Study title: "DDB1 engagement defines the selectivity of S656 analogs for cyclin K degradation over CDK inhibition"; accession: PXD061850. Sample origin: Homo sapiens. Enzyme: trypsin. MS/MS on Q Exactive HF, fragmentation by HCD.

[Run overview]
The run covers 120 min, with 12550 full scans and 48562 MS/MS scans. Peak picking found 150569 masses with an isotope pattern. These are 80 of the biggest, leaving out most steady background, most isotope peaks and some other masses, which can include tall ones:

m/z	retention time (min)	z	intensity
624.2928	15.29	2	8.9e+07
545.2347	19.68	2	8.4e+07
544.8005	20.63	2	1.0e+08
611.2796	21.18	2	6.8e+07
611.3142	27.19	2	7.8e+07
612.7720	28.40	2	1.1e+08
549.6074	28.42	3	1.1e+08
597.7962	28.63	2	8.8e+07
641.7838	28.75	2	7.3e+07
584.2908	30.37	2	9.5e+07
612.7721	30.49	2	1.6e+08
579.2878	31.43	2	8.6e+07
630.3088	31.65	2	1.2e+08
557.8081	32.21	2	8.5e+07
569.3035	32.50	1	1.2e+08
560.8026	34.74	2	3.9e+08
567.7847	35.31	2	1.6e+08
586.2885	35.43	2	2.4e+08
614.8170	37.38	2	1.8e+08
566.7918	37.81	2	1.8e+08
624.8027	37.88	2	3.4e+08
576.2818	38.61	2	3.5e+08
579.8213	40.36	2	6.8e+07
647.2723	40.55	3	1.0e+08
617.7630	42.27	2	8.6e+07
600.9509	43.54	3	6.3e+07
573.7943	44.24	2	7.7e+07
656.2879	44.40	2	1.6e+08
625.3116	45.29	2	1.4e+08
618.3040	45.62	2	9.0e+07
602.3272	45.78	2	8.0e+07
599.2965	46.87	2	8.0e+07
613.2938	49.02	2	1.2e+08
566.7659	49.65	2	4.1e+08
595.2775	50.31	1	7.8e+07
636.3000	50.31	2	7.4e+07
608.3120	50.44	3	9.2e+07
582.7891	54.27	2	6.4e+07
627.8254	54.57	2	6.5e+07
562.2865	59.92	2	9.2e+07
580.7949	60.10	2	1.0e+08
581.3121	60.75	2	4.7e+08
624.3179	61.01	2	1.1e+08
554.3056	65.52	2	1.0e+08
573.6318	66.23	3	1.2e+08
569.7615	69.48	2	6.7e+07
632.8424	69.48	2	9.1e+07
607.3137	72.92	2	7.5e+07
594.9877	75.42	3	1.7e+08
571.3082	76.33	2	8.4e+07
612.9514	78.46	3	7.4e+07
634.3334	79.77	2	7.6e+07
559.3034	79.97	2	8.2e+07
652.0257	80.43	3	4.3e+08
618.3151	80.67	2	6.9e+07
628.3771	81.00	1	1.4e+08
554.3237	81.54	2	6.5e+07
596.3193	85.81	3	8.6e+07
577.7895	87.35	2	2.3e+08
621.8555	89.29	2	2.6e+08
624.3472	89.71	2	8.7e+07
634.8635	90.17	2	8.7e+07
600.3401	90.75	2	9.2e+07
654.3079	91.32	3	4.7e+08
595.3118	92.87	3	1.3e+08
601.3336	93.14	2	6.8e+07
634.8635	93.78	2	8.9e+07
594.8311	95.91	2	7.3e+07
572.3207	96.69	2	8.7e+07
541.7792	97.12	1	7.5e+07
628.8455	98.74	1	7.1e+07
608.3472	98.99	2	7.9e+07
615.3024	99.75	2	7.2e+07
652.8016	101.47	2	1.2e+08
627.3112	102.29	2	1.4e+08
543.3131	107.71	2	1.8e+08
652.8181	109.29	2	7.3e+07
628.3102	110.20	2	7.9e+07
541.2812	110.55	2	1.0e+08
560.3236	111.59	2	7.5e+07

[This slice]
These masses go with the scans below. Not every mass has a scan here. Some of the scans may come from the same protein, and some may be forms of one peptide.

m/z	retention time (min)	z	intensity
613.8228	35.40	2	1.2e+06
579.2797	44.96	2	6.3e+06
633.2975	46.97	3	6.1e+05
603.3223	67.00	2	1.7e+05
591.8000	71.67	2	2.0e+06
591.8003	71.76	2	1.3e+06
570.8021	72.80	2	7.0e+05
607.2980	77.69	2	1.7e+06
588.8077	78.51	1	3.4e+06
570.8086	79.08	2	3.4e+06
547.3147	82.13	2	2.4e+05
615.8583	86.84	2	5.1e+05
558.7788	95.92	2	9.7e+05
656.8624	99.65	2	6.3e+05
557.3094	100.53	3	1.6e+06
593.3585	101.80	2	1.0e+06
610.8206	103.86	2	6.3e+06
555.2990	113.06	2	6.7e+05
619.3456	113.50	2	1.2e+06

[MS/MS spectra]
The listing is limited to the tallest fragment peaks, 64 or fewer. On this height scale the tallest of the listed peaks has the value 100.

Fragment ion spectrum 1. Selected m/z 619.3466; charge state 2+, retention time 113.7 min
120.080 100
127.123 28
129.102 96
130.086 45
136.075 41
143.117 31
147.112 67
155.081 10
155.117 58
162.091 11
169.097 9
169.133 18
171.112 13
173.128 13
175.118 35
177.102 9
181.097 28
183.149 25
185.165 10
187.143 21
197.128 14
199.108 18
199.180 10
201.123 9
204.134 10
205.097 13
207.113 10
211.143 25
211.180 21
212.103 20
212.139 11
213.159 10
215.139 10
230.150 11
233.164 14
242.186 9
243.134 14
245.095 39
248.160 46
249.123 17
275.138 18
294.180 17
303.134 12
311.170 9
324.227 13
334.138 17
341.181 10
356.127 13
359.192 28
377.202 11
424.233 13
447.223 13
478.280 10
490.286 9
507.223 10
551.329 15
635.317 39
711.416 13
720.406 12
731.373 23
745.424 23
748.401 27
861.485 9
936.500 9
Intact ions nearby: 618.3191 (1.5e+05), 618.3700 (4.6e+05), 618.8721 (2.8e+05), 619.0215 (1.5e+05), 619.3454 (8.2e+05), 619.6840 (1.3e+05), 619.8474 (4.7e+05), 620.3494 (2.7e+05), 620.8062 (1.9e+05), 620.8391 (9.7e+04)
Sequence: [Delta:H(2)C(2)]-KFGFEIIETK (85%); alternatively something else (15%)
Protein: N-alpha-acetyltransferase 50 (NAA50, Q9GZZ1)
What each peak is: 120.080 = imm F, 127.123 = a1, 129.102 = y1-H2O, 130.086 = y1-NH3, 147.112 = y1, 155.117 = b1, 230.150 = y2-H2O, 248.160 = y2, 334.138 = internal-GFE, 359.192 = y3-H2O, 377.202 = y3, 447.223 = internal-GFEI, 490.286 = y4, 635.317 = b5, 720.406 = a6, 731.373 = b6-NH3, 748.401 = b6, 861.485 = b7, 936.500 = y8

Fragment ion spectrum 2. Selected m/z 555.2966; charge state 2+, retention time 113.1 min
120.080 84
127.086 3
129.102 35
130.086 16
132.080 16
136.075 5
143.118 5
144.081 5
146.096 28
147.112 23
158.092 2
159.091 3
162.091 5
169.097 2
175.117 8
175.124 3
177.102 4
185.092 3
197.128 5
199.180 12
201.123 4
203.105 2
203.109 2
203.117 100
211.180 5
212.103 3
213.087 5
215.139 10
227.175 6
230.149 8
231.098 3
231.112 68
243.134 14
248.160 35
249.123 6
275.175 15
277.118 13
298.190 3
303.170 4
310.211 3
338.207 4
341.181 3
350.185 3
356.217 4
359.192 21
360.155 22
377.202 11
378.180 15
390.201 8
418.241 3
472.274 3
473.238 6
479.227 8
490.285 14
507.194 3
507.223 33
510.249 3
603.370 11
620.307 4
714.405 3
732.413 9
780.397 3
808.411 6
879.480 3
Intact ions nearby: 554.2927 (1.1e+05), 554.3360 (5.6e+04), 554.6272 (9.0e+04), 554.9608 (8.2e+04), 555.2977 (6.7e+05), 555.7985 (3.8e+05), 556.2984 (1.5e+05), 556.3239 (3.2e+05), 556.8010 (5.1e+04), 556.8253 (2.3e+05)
Relative to scan 1, this peptide measures about 128.10 Da lighter. Shared peaks include that scan's y1, y2, y3 and y4. Moved by the same mass: that scan's b5 to 507.223 (b4 here), b6 to 620.307 (b5 here).
Sequence: [Delta:H(2)C(2)]-FGFEIIETK (90%)
Protein: N-alpha-acetyltransferase 50 (NAA50, Q9GZZ1)
What each peak is: 120.080 = imm F, 129.102 = y1-H2O, 130.086 = y1-NH3, 146.096 = a1, 147.112 = y1, 199.180 = internal-II-CO, 203.117 = a2, 213.087 = internal-ET-H2O, 215.139 = internal-EI-CO, 227.175 = internal-II, 230.149 = y2-H2O, 231.098 = internal-ET, 231.112 = b2, 243.134 = internal-EI, 248.160 = y2, 249.123 = internal-FE-CO, 277.118 = internal-FE, 338.207 = internal-EII-H2O, 350.185 = a3, 356.217 = internal-EII, 359.192 = y3-H2O, 377.202 = y3, 378.180 = b3, 390.201 = internal-FEI, 472.274 = y4-H2O, 479.227 = a4, 490.285 = y4, 507.223 = b4, 603.370 = y5, 620.307 = b5, 714.405 = y6-H2O, 732.413 = y6, 879.480 = y7

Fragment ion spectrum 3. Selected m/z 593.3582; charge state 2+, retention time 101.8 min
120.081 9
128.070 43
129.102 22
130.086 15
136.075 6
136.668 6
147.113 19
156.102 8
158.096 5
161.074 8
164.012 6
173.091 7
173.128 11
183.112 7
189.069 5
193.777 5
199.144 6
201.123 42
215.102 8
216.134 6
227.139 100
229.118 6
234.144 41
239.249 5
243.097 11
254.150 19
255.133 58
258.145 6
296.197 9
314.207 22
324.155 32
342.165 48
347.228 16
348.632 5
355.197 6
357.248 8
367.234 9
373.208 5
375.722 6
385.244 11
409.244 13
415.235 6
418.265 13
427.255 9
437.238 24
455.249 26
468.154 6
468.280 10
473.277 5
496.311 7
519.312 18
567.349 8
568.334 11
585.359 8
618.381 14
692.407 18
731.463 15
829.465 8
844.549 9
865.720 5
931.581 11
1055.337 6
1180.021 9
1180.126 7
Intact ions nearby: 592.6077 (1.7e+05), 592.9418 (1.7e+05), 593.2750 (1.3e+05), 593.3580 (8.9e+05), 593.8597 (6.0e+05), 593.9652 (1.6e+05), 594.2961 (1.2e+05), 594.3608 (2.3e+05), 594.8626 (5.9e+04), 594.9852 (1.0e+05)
Sequence: [Delta:H(2)C(2)]-VESLLVTAISK (90%)
Protein: ATP-dependent RNA helicase DHX15 (DHX15, O43143)
What each peak is: 129.102 = y1-H2O, 130.086 = y1-NH3, 147.113 = y1, 173.091 = internal-TA, 173.128 = internal-SL-CO, 183.112 = internal-SL-H2O, 201.123 = internal-SL, 216.134 = y2-H2O, 227.139 = a2, 234.144 = y2, 255.133 = b2, 296.197 = internal-SLL-H2O, 314.207 = internal-SLL, 324.155 = b3-H2O, 342.165 = b3, 347.228 = y3, 373.208 = internal-TAIS, 385.244 = internal-LVTA, 418.265 = y4, 427.255 = a4, 437.238 = b4-H2O, 455.249 = b4, 519.312 = y5, 568.334 = b5, 618.381 = y6, 731.463 = y7, 844.549 = y8, 931.581 = y9

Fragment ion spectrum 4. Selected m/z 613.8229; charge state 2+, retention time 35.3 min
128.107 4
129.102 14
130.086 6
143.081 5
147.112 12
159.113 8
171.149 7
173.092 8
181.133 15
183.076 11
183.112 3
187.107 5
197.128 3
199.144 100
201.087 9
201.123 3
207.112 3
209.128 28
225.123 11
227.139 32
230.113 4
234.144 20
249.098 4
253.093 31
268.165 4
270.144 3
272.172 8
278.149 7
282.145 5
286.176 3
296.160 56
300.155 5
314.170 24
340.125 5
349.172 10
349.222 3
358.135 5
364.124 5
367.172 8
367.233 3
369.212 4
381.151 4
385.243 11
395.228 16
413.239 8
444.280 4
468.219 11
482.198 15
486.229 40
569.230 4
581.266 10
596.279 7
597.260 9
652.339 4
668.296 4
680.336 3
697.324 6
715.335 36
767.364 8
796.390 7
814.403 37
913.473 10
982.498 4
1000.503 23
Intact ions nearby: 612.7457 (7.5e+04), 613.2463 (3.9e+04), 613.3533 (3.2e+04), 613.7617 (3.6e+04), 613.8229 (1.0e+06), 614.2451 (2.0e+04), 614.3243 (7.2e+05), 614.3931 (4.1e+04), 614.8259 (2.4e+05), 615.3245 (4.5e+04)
Sequence: [Delta:H(2)C(2)]-LSSVVTQHDSK (90%)
Protein: Tyrosine--tRNA ligase, cytoplasmic (YARS1, P54577)
What each peak is: 129.102 = y1-H2O, 130.086 = y1-NH3, 147.112 = y1, 159.113 = internal-SV-CO, 183.112 = internal-VT-H2O, 187.107 = internal-SV, 199.144 = a2, 201.123 = internal-VT, 209.128 = b2-H2O, 227.139 = b2, 230.113 = internal-TQ, 234.144 = y2, 253.093 = internal-HD, 286.176 = a3, 296.160 = b3-H2O, 314.170 = b3, 340.125 = internal-HDS, 349.172 = y3, 367.172 = internal-TQH, 381.151 = internal-QHD, 385.243 = a4, 395.228 = b4-H2O, 413.239 = b4, 468.219 = y4-H2O, 482.198 = internal-TQHD, 486.229 = y4, 596.279 = y5-H2O, 597.260 = y5-NH3, 697.324 = y6-H2O, 715.335 = y6, 796.390 = y7-H2O, 814.403 = y7, 913.473 = y8, 982.498 = y9-H2O, 1000.503 = y9

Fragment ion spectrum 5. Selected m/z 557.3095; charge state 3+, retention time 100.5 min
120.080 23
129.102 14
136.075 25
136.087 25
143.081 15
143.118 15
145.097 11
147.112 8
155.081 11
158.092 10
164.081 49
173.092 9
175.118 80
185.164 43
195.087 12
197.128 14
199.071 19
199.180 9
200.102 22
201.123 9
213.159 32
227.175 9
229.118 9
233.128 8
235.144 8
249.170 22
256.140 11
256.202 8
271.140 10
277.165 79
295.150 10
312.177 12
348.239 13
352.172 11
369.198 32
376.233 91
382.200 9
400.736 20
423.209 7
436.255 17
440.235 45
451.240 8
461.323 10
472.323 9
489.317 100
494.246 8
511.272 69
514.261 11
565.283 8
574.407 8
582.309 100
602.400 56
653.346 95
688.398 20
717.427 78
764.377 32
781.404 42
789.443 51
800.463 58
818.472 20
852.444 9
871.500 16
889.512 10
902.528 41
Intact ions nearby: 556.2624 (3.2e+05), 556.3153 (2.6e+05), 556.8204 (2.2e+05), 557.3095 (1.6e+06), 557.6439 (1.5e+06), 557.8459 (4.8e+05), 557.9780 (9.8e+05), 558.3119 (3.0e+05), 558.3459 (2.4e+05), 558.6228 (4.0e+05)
Sequence: [Delta:H(2)C(2)]-HLVLLDTAQAAAAGHR (85%); alternatively something else (15%)
Protein: Lysosomal alpha-mannosidase (MAN2B1, O00754)
What each peak is: 136.087 = a1, 143.081 = internal-AA, 145.097 = internal-TA-CO, 155.081 = internal-TA-H2O, 158.092 = y1-NH3, 164.081 = b1, 173.092 = internal-TA, 175.118 = y1, 185.164 = internal-LV-CO, 195.087 = internal-GH, 199.180 = internal-LL-CO, 200.102 = internal-AQ, 201.123 = internal-LD-CO, 213.159 = internal-LV, 227.175 = internal-LL, 229.118 = internal-LD, 249.170 = a2, 256.140 = y5++, 271.140 = internal-AQA, 277.165 = b2, 295.150 = y2-NH3, 312.177 = y2, 348.239 = a3, 352.172 = y3-NH3, 369.198 = y3, 376.233 = b3, 400.736 = b7-H2O++, 423.209 = y4-NH3, 436.255 = b8-H2O++, 440.235 = y4, 461.323 = a4, 489.317 = b4, 494.246 = y5-NH3, 511.272 = y5, 565.283 = y6-NH3, 574.407 = a5, 582.309 = y6, 602.400 = b5, 653.346 = y7, 717.427 = b6, 764.377 = y8-NH3, 781.404 = y8, 800.463 = b7-H2O, 818.472 = b7, 852.444 = y9, 871.500 = b8-H2O, 889.512 = b8

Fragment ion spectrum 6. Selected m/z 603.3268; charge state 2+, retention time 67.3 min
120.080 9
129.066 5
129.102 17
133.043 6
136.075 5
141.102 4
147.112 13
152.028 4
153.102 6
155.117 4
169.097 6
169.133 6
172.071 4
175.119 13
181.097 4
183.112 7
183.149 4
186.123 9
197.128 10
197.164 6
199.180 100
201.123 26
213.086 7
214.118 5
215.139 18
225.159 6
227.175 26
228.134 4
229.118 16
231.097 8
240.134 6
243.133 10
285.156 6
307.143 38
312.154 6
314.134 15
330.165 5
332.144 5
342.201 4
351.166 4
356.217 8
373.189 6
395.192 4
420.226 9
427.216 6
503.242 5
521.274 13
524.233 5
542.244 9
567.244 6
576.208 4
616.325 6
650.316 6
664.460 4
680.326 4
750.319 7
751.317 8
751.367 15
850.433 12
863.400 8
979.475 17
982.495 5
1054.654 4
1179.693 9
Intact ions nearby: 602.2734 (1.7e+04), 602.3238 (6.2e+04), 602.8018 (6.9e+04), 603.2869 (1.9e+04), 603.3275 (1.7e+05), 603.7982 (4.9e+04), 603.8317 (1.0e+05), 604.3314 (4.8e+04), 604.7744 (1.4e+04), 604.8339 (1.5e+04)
Sequence: LIEVTETIC[Carbamidomethyl]K (99%)
Protein: Protein canopy homolog 3 (CNPY3, Q9BT09)
What each peak is: 129.102 = y1-H2O, 133.043 = imm C(cam), 147.112 = y1, 183.112 = internal-VT-H2O, 197.128 = internal-TI-H2O, 199.180 = a2, 201.123 = internal-VT, 213.086 = internal-TE-H2O, 215.139 = internal-TI, 227.175 = b2, 229.118 = internal-EV, 231.097 = internal-TE, 243.133 = internal-IE, 307.143 = y2, 312.154 = internal-EVT-H2O, 314.134 = internal-TET-H2O, 330.165 = internal-EVT, 332.144 = internal-TET, 342.201 = internal-IEV, 356.217 = b3, 420.226 = y3, 521.274 = y4, 650.316 = y5, 751.367 = y6, 850.433 = y7, 979.475 = y8

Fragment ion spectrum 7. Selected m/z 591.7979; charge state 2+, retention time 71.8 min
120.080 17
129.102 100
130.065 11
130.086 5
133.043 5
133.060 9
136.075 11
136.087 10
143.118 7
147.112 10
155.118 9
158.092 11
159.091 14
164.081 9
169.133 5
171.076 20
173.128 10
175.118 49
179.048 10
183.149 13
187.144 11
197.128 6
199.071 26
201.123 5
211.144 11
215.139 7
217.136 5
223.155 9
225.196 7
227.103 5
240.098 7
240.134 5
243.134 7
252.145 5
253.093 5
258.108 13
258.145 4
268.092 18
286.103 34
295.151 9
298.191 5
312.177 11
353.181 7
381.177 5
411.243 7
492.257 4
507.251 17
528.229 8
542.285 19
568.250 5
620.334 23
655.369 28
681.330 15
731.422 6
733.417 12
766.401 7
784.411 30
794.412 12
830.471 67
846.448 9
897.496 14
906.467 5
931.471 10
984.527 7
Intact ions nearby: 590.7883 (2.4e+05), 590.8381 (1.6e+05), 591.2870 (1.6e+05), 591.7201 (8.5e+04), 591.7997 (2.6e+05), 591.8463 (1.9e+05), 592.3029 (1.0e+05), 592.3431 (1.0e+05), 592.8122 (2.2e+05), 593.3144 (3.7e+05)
Sequence: [Delta:H(2)C(2)]-DGSLELMVHR (90%)
Protein: Lysosomal alpha-mannosidase (MAN2B1, O00754)
What each peak is: 158.092 = y1-NH3, 171.076 = a2, 175.118 = y1, 199.071 = b2, 240.134 = internal-GSL-H2O, 258.108 = a3, 258.145 = internal-GSL, 268.092 = b3-H2O, 286.103 = b3, 295.151 = y2-NH3, 312.177 = y2, 381.177 = b4-H2O, 411.243 = y3, 528.229 = b5, 542.285 = y4, 655.369 = y5, 766.401 = y6-H2O, 784.411 = y6, 897.496 = y7, 984.527 = y8

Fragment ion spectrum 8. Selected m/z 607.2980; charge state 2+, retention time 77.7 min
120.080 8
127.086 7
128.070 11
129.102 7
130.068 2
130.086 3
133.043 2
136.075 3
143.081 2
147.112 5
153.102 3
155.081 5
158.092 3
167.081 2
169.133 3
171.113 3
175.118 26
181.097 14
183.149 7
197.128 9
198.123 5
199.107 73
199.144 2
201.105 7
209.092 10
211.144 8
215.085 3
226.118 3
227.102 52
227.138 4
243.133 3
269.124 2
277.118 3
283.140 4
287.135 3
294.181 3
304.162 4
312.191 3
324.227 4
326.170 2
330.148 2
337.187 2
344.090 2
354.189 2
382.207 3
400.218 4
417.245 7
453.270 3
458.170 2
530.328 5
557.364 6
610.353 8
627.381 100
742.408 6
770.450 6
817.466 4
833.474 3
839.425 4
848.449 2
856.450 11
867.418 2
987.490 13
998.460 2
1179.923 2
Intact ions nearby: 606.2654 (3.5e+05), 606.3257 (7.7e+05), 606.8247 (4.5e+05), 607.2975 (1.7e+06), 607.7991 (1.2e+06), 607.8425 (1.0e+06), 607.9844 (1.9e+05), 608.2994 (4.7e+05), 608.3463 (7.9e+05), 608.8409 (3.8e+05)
Sequence: [Delta:H(2)C(2)]-EAMNDPLLER (90%)
Protein: ATP-dependent RNA helicase DHX15 (DHX15, O43143)
What each peak is: 128.070 = a1, 158.092 = y1-NH3, 175.118 = y1, 183.149 = internal-PL-CO, 199.107 = a2, 209.092 = b2-H2O, 211.144 = internal-PL, 227.102 = b2, 243.133 = internal-LE, 287.135 = y2-NH3, 304.162 = y2, 324.227 = internal-PLL, 326.170 = internal-DPL, 330.148 = a3, 400.218 = y3-NH3, 417.245 = y3, 453.270 = internal-PLLE, 458.170 = internal-MNDP, 530.328 = y4, 610.353 = y5-NH3, 627.381 = y5, 742.408 = y6, 839.425 = y7-NH3, 856.450 = y7, 987.490 = y8

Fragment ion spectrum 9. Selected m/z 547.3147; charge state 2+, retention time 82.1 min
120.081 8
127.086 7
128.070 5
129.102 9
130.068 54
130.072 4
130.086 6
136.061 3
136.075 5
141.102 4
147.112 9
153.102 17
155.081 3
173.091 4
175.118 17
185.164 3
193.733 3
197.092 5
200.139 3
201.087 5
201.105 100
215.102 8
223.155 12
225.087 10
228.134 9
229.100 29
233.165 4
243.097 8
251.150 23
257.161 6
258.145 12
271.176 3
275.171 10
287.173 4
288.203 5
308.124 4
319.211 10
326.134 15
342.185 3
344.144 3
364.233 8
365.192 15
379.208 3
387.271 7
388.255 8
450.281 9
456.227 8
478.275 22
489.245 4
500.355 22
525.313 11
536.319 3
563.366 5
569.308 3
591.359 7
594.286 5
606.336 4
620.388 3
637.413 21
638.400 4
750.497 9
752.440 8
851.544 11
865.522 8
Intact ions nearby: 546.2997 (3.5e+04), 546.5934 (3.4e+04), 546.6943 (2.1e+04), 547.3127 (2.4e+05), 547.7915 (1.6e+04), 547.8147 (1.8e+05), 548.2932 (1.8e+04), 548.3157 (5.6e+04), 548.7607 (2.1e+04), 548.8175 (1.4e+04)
Sequence: [Delta:H(2)C(2)]-AMINLHIQK (85%); alternatively something else (15%)
Protein: CDGSH iron-sulfur domain-containing protein 1 (CISD1, Q9NZ45)
What each peak is: 129.102 = y1-H2O, 130.086 = y1-NH3, 147.112 = y1, 201.105 = a2, 229.100 = b2, 257.161 = y2-H2O, 258.145 = y2-NH3, 275.171 = y2, 342.185 = b3, 364.233 = internal-LHI, 365.192 = internal-NLH, 379.208 = internal-HIQ, 388.255 = y3, 456.227 = b4, 478.275 = internal-INLH, 525.313 = y4, 569.308 = b5, 638.400 = y5, 752.440 = y6, 865.522 = y7

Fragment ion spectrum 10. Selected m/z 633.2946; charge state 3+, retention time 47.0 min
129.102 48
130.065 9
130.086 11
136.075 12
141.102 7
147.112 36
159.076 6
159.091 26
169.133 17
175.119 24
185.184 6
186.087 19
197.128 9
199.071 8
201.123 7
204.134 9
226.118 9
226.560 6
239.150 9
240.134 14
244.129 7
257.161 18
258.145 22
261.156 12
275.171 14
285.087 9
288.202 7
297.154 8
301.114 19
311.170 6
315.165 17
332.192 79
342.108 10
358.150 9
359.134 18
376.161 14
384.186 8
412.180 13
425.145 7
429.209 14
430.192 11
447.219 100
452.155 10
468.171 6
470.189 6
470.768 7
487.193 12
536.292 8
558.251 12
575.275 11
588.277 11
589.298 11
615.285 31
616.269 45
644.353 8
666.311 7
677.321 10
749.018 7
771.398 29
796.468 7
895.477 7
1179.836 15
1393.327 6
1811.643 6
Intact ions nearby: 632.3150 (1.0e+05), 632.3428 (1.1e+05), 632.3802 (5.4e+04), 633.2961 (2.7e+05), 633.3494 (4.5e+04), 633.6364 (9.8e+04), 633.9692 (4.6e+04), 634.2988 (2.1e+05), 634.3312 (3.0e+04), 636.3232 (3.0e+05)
Sequence: [Gln->pyro-Glu]-QKDDPVANM[Oxidation]EPVQGENK (99%)
Protein: Dynein axonemal assembly factor 10 (DNAAF10, Q96MX6)
What each peak is: 129.102 = y1-H2O, 130.086 = y1-NH3, 147.112 = y1, 240.134 = b2, 244.129 = y2-NH3, 261.156 = y2, 301.114 = internal-GEN, 429.209 = y4-H2O, 430.192 = y4-NH3, 447.219 = y4, 470.189 = b4, 558.251 = y5-NH3, 575.275 = y5, 666.311 = b6, 771.398 = y7

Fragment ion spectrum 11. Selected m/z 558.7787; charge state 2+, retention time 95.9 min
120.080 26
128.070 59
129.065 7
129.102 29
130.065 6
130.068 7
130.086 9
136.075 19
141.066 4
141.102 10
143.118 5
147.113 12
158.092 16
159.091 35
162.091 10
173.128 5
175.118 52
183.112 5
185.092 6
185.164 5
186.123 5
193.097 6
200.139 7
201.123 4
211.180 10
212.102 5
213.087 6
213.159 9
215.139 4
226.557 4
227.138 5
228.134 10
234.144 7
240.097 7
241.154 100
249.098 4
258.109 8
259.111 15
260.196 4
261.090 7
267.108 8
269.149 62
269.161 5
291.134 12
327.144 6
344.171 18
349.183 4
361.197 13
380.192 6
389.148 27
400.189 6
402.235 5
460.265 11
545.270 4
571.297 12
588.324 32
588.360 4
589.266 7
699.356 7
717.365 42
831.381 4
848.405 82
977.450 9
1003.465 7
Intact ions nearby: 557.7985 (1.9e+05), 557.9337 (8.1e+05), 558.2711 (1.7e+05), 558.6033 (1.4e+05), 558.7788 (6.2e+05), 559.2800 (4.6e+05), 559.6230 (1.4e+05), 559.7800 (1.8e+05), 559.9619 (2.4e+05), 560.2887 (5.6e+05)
Sequence: [Delta:H(2)C(2)]-LEMEQVWR (85%); alternatively something else (15%)
Protein: Lysosomal alpha-mannosidase (MAN2B1, O00754)
What each peak is: 158.092 = y1-NH3, 159.091 = imm W, 175.118 = y1, 200.139 = internal-QV-CO, 228.134 = internal-QV, 240.097 = internal-EQ-H2O, 241.154 = a2, 258.109 = internal-EQ, 261.090 = internal-EM, 269.149 = b2, 344.171 = y2-NH3, 361.197 = y2, 389.148 = internal-MEQ, 400.189 = b3, 460.265 = y3, 571.297 = y4-NH3, 588.324 = y4, 699.356 = y5-H2O, 717.365 = y5, 831.381 = y6-NH3, 848.405 = y6, 977.450 = y7

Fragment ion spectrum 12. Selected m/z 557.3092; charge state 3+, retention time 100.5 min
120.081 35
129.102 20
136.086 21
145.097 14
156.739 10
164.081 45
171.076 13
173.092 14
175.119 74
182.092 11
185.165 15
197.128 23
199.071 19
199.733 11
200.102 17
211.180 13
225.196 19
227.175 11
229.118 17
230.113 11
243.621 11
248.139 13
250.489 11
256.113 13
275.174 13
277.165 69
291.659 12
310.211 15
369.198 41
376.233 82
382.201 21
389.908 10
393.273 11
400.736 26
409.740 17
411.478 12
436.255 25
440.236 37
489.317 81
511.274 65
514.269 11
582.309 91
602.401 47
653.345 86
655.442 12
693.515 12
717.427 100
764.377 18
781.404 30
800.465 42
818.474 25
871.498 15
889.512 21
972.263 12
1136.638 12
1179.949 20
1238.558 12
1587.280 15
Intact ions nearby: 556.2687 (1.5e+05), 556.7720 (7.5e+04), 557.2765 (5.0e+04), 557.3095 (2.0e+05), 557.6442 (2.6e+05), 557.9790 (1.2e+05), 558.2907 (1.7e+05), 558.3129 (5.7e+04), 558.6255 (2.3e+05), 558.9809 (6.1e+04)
The same precursor as scan 5 and at about the same time. The peaks in common include scan 5's b8, y1, y3, y4, y5, y6, y7 and y8.
Sequence: [Delta:H(2)C(2)]-HLVLLDTAQAAAAGHR (80%); alternatively something else (20%)
Protein: Lysosomal alpha-mannosidase (MAN2B1, O00754), if the peptide is right
What each peak is: 136.086 = a1, 145.097 = internal-TA-CO, 164.081 = b1, 173.092 = internal-TA, 175.119 = y1, 200.102 = internal-AQ, 227.175 = internal-LL, 229.118 = internal-LD, 277.165 = b2, 291.659 = y6++, 369.198 = y3, 376.233 = b3, 400.736 = b7-H2O++, 409.740 = b7++, 436.255 = b8-H2O++, 440.236 = y4, 489.317 = b4, 511.274 = y5, 582.309 = y6, 602.401 = b5, 653.345 = y7, 717.427 = b6, 764.377 = y8-NH3, 781.404 = y8, 800.465 = b7-H2O, 818.474 = b7, 871.498 = b8-H2O, 889.512 = b8

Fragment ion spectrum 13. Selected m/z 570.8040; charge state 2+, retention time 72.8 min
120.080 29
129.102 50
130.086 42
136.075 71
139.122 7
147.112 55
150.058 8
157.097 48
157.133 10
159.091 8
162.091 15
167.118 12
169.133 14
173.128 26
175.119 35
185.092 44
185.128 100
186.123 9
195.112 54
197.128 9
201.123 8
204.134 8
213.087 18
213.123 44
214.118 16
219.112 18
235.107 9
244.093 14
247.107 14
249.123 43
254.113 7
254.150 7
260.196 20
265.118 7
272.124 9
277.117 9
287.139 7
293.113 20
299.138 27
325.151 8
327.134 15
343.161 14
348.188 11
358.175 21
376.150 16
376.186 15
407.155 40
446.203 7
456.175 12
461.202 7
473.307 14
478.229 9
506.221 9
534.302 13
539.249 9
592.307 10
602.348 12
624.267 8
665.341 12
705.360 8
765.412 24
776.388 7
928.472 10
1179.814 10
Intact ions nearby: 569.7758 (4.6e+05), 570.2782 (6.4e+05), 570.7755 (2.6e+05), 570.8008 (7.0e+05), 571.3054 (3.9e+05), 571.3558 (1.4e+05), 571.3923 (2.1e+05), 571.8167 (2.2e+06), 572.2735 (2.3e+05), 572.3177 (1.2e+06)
Sequence: [Delta:H(2)C(2)]-VSYYENVIK (90%)
Protein: Tyrosine--tRNA ligase, cytoplasmic (YARS1, P54577)
What each peak is: 129.102 = y1-H2O, 130.086 = y1-NH3, 136.075 = imm Y, 147.112 = y1, 185.128 = a2, 195.112 = b2-H2O, 213.123 = b2, 260.196 = y2, 325.151 = internal-ENV-H2O, 343.161 = internal-ENV, 348.188 = a3, 358.175 = b3-H2O, 376.186 = b3, 407.155 = internal-YEN, 456.175 = internal-YYE, 473.307 = y4, 506.221 = internal-YENV, 539.249 = b4, 602.348 = y5, 765.412 = y6, 928.472 = y7

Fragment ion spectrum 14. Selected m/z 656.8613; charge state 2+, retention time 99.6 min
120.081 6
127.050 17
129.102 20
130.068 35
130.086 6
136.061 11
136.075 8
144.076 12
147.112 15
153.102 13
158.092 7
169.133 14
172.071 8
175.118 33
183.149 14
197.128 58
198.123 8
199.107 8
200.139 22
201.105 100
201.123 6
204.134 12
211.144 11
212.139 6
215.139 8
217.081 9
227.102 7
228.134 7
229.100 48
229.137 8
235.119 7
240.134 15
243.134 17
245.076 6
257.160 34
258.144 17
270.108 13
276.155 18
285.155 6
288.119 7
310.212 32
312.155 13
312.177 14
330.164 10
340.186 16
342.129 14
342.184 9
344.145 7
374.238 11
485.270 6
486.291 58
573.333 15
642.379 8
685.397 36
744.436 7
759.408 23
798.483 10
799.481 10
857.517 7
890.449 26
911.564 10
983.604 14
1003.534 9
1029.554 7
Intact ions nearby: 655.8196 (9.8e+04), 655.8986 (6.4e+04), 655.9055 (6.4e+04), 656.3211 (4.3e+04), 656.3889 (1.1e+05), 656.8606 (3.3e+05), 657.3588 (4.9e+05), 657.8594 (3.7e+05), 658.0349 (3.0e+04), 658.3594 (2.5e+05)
Sequence: [Delta:H(2)C(2)]-AMLESIGVPLEK (85%); alternatively something else (15%)
Protein: Tyrosine--tRNA ligase, cytoplasmic (YARS1, P54577)
What each peak is: 129.102 = y1-H2O, 130.086 = y1-NH3, 147.112 = y1, 201.105 = a2, 229.100 = b2, 258.144 = y2-H2O, 276.155 = y2, 310.212 = internal-VPL, 312.155 = internal-LES-H2O, 330.164 = internal-LES, 340.186 = internal-PLE, 342.184 = b3, 486.291 = y4, 642.379 = y6

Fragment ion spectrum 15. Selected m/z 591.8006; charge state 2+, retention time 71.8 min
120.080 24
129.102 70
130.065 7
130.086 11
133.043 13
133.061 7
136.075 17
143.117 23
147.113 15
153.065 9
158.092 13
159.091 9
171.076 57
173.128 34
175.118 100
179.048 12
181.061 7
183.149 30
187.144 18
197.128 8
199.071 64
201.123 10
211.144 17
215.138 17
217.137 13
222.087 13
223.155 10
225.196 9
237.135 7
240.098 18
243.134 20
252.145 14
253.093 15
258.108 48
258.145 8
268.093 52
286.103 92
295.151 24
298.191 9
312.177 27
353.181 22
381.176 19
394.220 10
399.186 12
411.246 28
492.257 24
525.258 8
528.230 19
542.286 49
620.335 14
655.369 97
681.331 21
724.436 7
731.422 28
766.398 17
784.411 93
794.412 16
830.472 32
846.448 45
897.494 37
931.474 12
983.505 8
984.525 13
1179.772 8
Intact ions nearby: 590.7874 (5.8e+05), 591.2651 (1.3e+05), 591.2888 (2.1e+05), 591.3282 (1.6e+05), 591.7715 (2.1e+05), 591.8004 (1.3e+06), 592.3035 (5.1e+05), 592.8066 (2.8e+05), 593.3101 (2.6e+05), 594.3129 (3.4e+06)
The same precursor as scan 7 and at about the same time. Shared peaks include that scan's y1, y2, y3, y4, y5, y6, y7 and y8.
Sequence: [Delta:H(2)C(2)]-DGSLELMVHR (90%)
Protein: Lysosomal alpha-mannosidase (MAN2B1, O00754)
What each peak is: 158.092 = y1-NH3, 171.076 = a2, 173.128 = internal-SL-CO, 175.118 = y1, 181.061 = b2-H2O, 199.071 = b2, 201.123 = internal-SL, 215.138 = internal-LE-CO, 237.135 = internal-VH, 243.134 = internal-LE, 258.108 = a3, 258.145 = internal-GSL, 268.093 = b3-H2O, 286.103 = b3, 295.151 = y2-NH3, 312.177 = y2, 381.176 = b4-H2O, 394.220 = y3-NH3, 399.186 = b4, 411.246 = y3, 525.258 = y4-NH3, 528.230 = b5, 542.286 = y4, 655.369 = y5, 766.398 = y6-H2O, 784.411 = y6, 897.494 = y7, 984.525 = y8

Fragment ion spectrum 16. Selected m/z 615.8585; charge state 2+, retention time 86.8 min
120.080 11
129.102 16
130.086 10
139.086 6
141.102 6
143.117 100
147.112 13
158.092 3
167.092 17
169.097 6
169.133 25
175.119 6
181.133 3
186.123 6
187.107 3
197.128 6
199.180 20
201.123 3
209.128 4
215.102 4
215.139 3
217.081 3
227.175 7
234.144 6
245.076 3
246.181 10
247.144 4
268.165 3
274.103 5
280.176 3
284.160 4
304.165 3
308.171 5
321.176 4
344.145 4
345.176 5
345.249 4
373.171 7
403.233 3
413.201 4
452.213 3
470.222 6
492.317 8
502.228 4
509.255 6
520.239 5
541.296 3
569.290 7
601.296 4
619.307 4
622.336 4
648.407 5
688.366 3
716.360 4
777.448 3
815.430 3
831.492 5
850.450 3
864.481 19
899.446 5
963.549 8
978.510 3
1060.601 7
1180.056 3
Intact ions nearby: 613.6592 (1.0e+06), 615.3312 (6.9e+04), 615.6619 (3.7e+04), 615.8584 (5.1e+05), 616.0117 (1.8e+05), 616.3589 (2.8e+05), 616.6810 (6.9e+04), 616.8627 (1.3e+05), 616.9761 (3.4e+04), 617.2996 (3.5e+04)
Sequence: [Carbamidomethyl]-LPVSEGVFVVK (90%)
Protein: Lysosomal alpha-mannosidase (MAN2B1, O00754)
What each peak is: 120.080 = imm F, 129.102 = y1-H2O, 130.086 = y1-NH3, 143.117 = a1, 147.112 = y1, 169.097 = internal-VS-H2O, 169.133 = internal-PV-CO, 187.107 = internal-VS, 197.128 = internal-PV, 217.081 = internal-SE, 246.181 = y2, 247.144 = internal-VF, 268.165 = b2, 274.103 = internal-SEG, 284.160 = internal-PVS, 304.165 = internal-GVF, 345.249 = y3, 373.171 = internal-VSEG, 403.233 = internal-GVFV, 413.201 = internal-PVSE, 470.222 = internal-PVSEG, 492.317 = y4, 569.290 = internal-PVSEGV, 648.407 = y6, 777.448 = y7, 864.481 = y8, 963.549 = y9, 1060.601 = y10

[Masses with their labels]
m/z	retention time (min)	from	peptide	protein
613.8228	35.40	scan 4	[Delta:H(2)C(2)]-LSSVVTQHDSK	YARS1
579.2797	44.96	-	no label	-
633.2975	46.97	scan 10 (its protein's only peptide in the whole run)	[Gln->pyro-Glu]-QKDDPVANM[Oxidation]EPVQGENK	DNAAF10 (rests on one peptide)
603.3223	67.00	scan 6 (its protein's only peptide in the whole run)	LIEVTETIC[Carbamidomethyl]K	CNPY3 (rests on one peptide)
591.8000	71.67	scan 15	[Delta:H(2)C(2)]-DGSLELMVHR	MAN2B1
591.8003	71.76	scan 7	[Delta:H(2)C(2)]-DGSLELMVHR	MAN2B1
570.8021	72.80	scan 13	[Delta:H(2)C(2)]-VSYYENVIK	YARS1
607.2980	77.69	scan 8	[Delta:H(2)C(2)]-EAMNDPLLER	DHX15
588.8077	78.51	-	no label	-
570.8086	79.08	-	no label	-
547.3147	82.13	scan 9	[Delta:H(2)C(2)]-AMINLHIQK	CISD1
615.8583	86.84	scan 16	[Carbamidomethyl]-LPVSEGVFVVK	MAN2B1
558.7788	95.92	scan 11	[Delta:H(2)C(2)]-LEMEQVWR	MAN2B1
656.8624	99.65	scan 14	[Delta:H(2)C(2)]-AMLESIGVPLEK	YARS1
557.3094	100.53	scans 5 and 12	[Delta:H(2)C(2)]-HLVLLDTAQAAAAGHR	MAN2B1
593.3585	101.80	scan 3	[Delta:H(2)C(2)]-VESLLVTAISK	DHX15
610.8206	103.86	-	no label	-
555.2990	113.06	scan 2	[Delta:H(2)C(2)]-FGFEIIETK	NAA50
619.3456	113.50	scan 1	[Delta:H(2)C(2)]-KFGFEIIETK	NAA50

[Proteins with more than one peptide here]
- Scans 1 and 2: 2 peptides of N-alpha-acetyltransferase 50 (NAA50, Q9GZZ1). These scans cover residues 126-135 of its 169 residues.
- Scans 3 and 8: 2 peptides of ATP-dependent RNA helicase DHX15 (DHX15, O43143). These scans cover residues 244-253 and 453-463 of its 795 residues.
- Scans 4, 13 and 14: 3 peptides of Tyrosine--tRNA ligase, cytoplasmic (YARS1, P54577). These scans cover residues 94-114 and 136-146 of its 528 residues.
- Scans 5, 7, 11, 15 and 16: 4 peptides of Lysosomal alpha-mannosidase (MAN2B1, O00754). These scans cover residues 233-240, 528-538, 806-815 and 842-857 of its 1011 residues. Scan 12 may belong here too.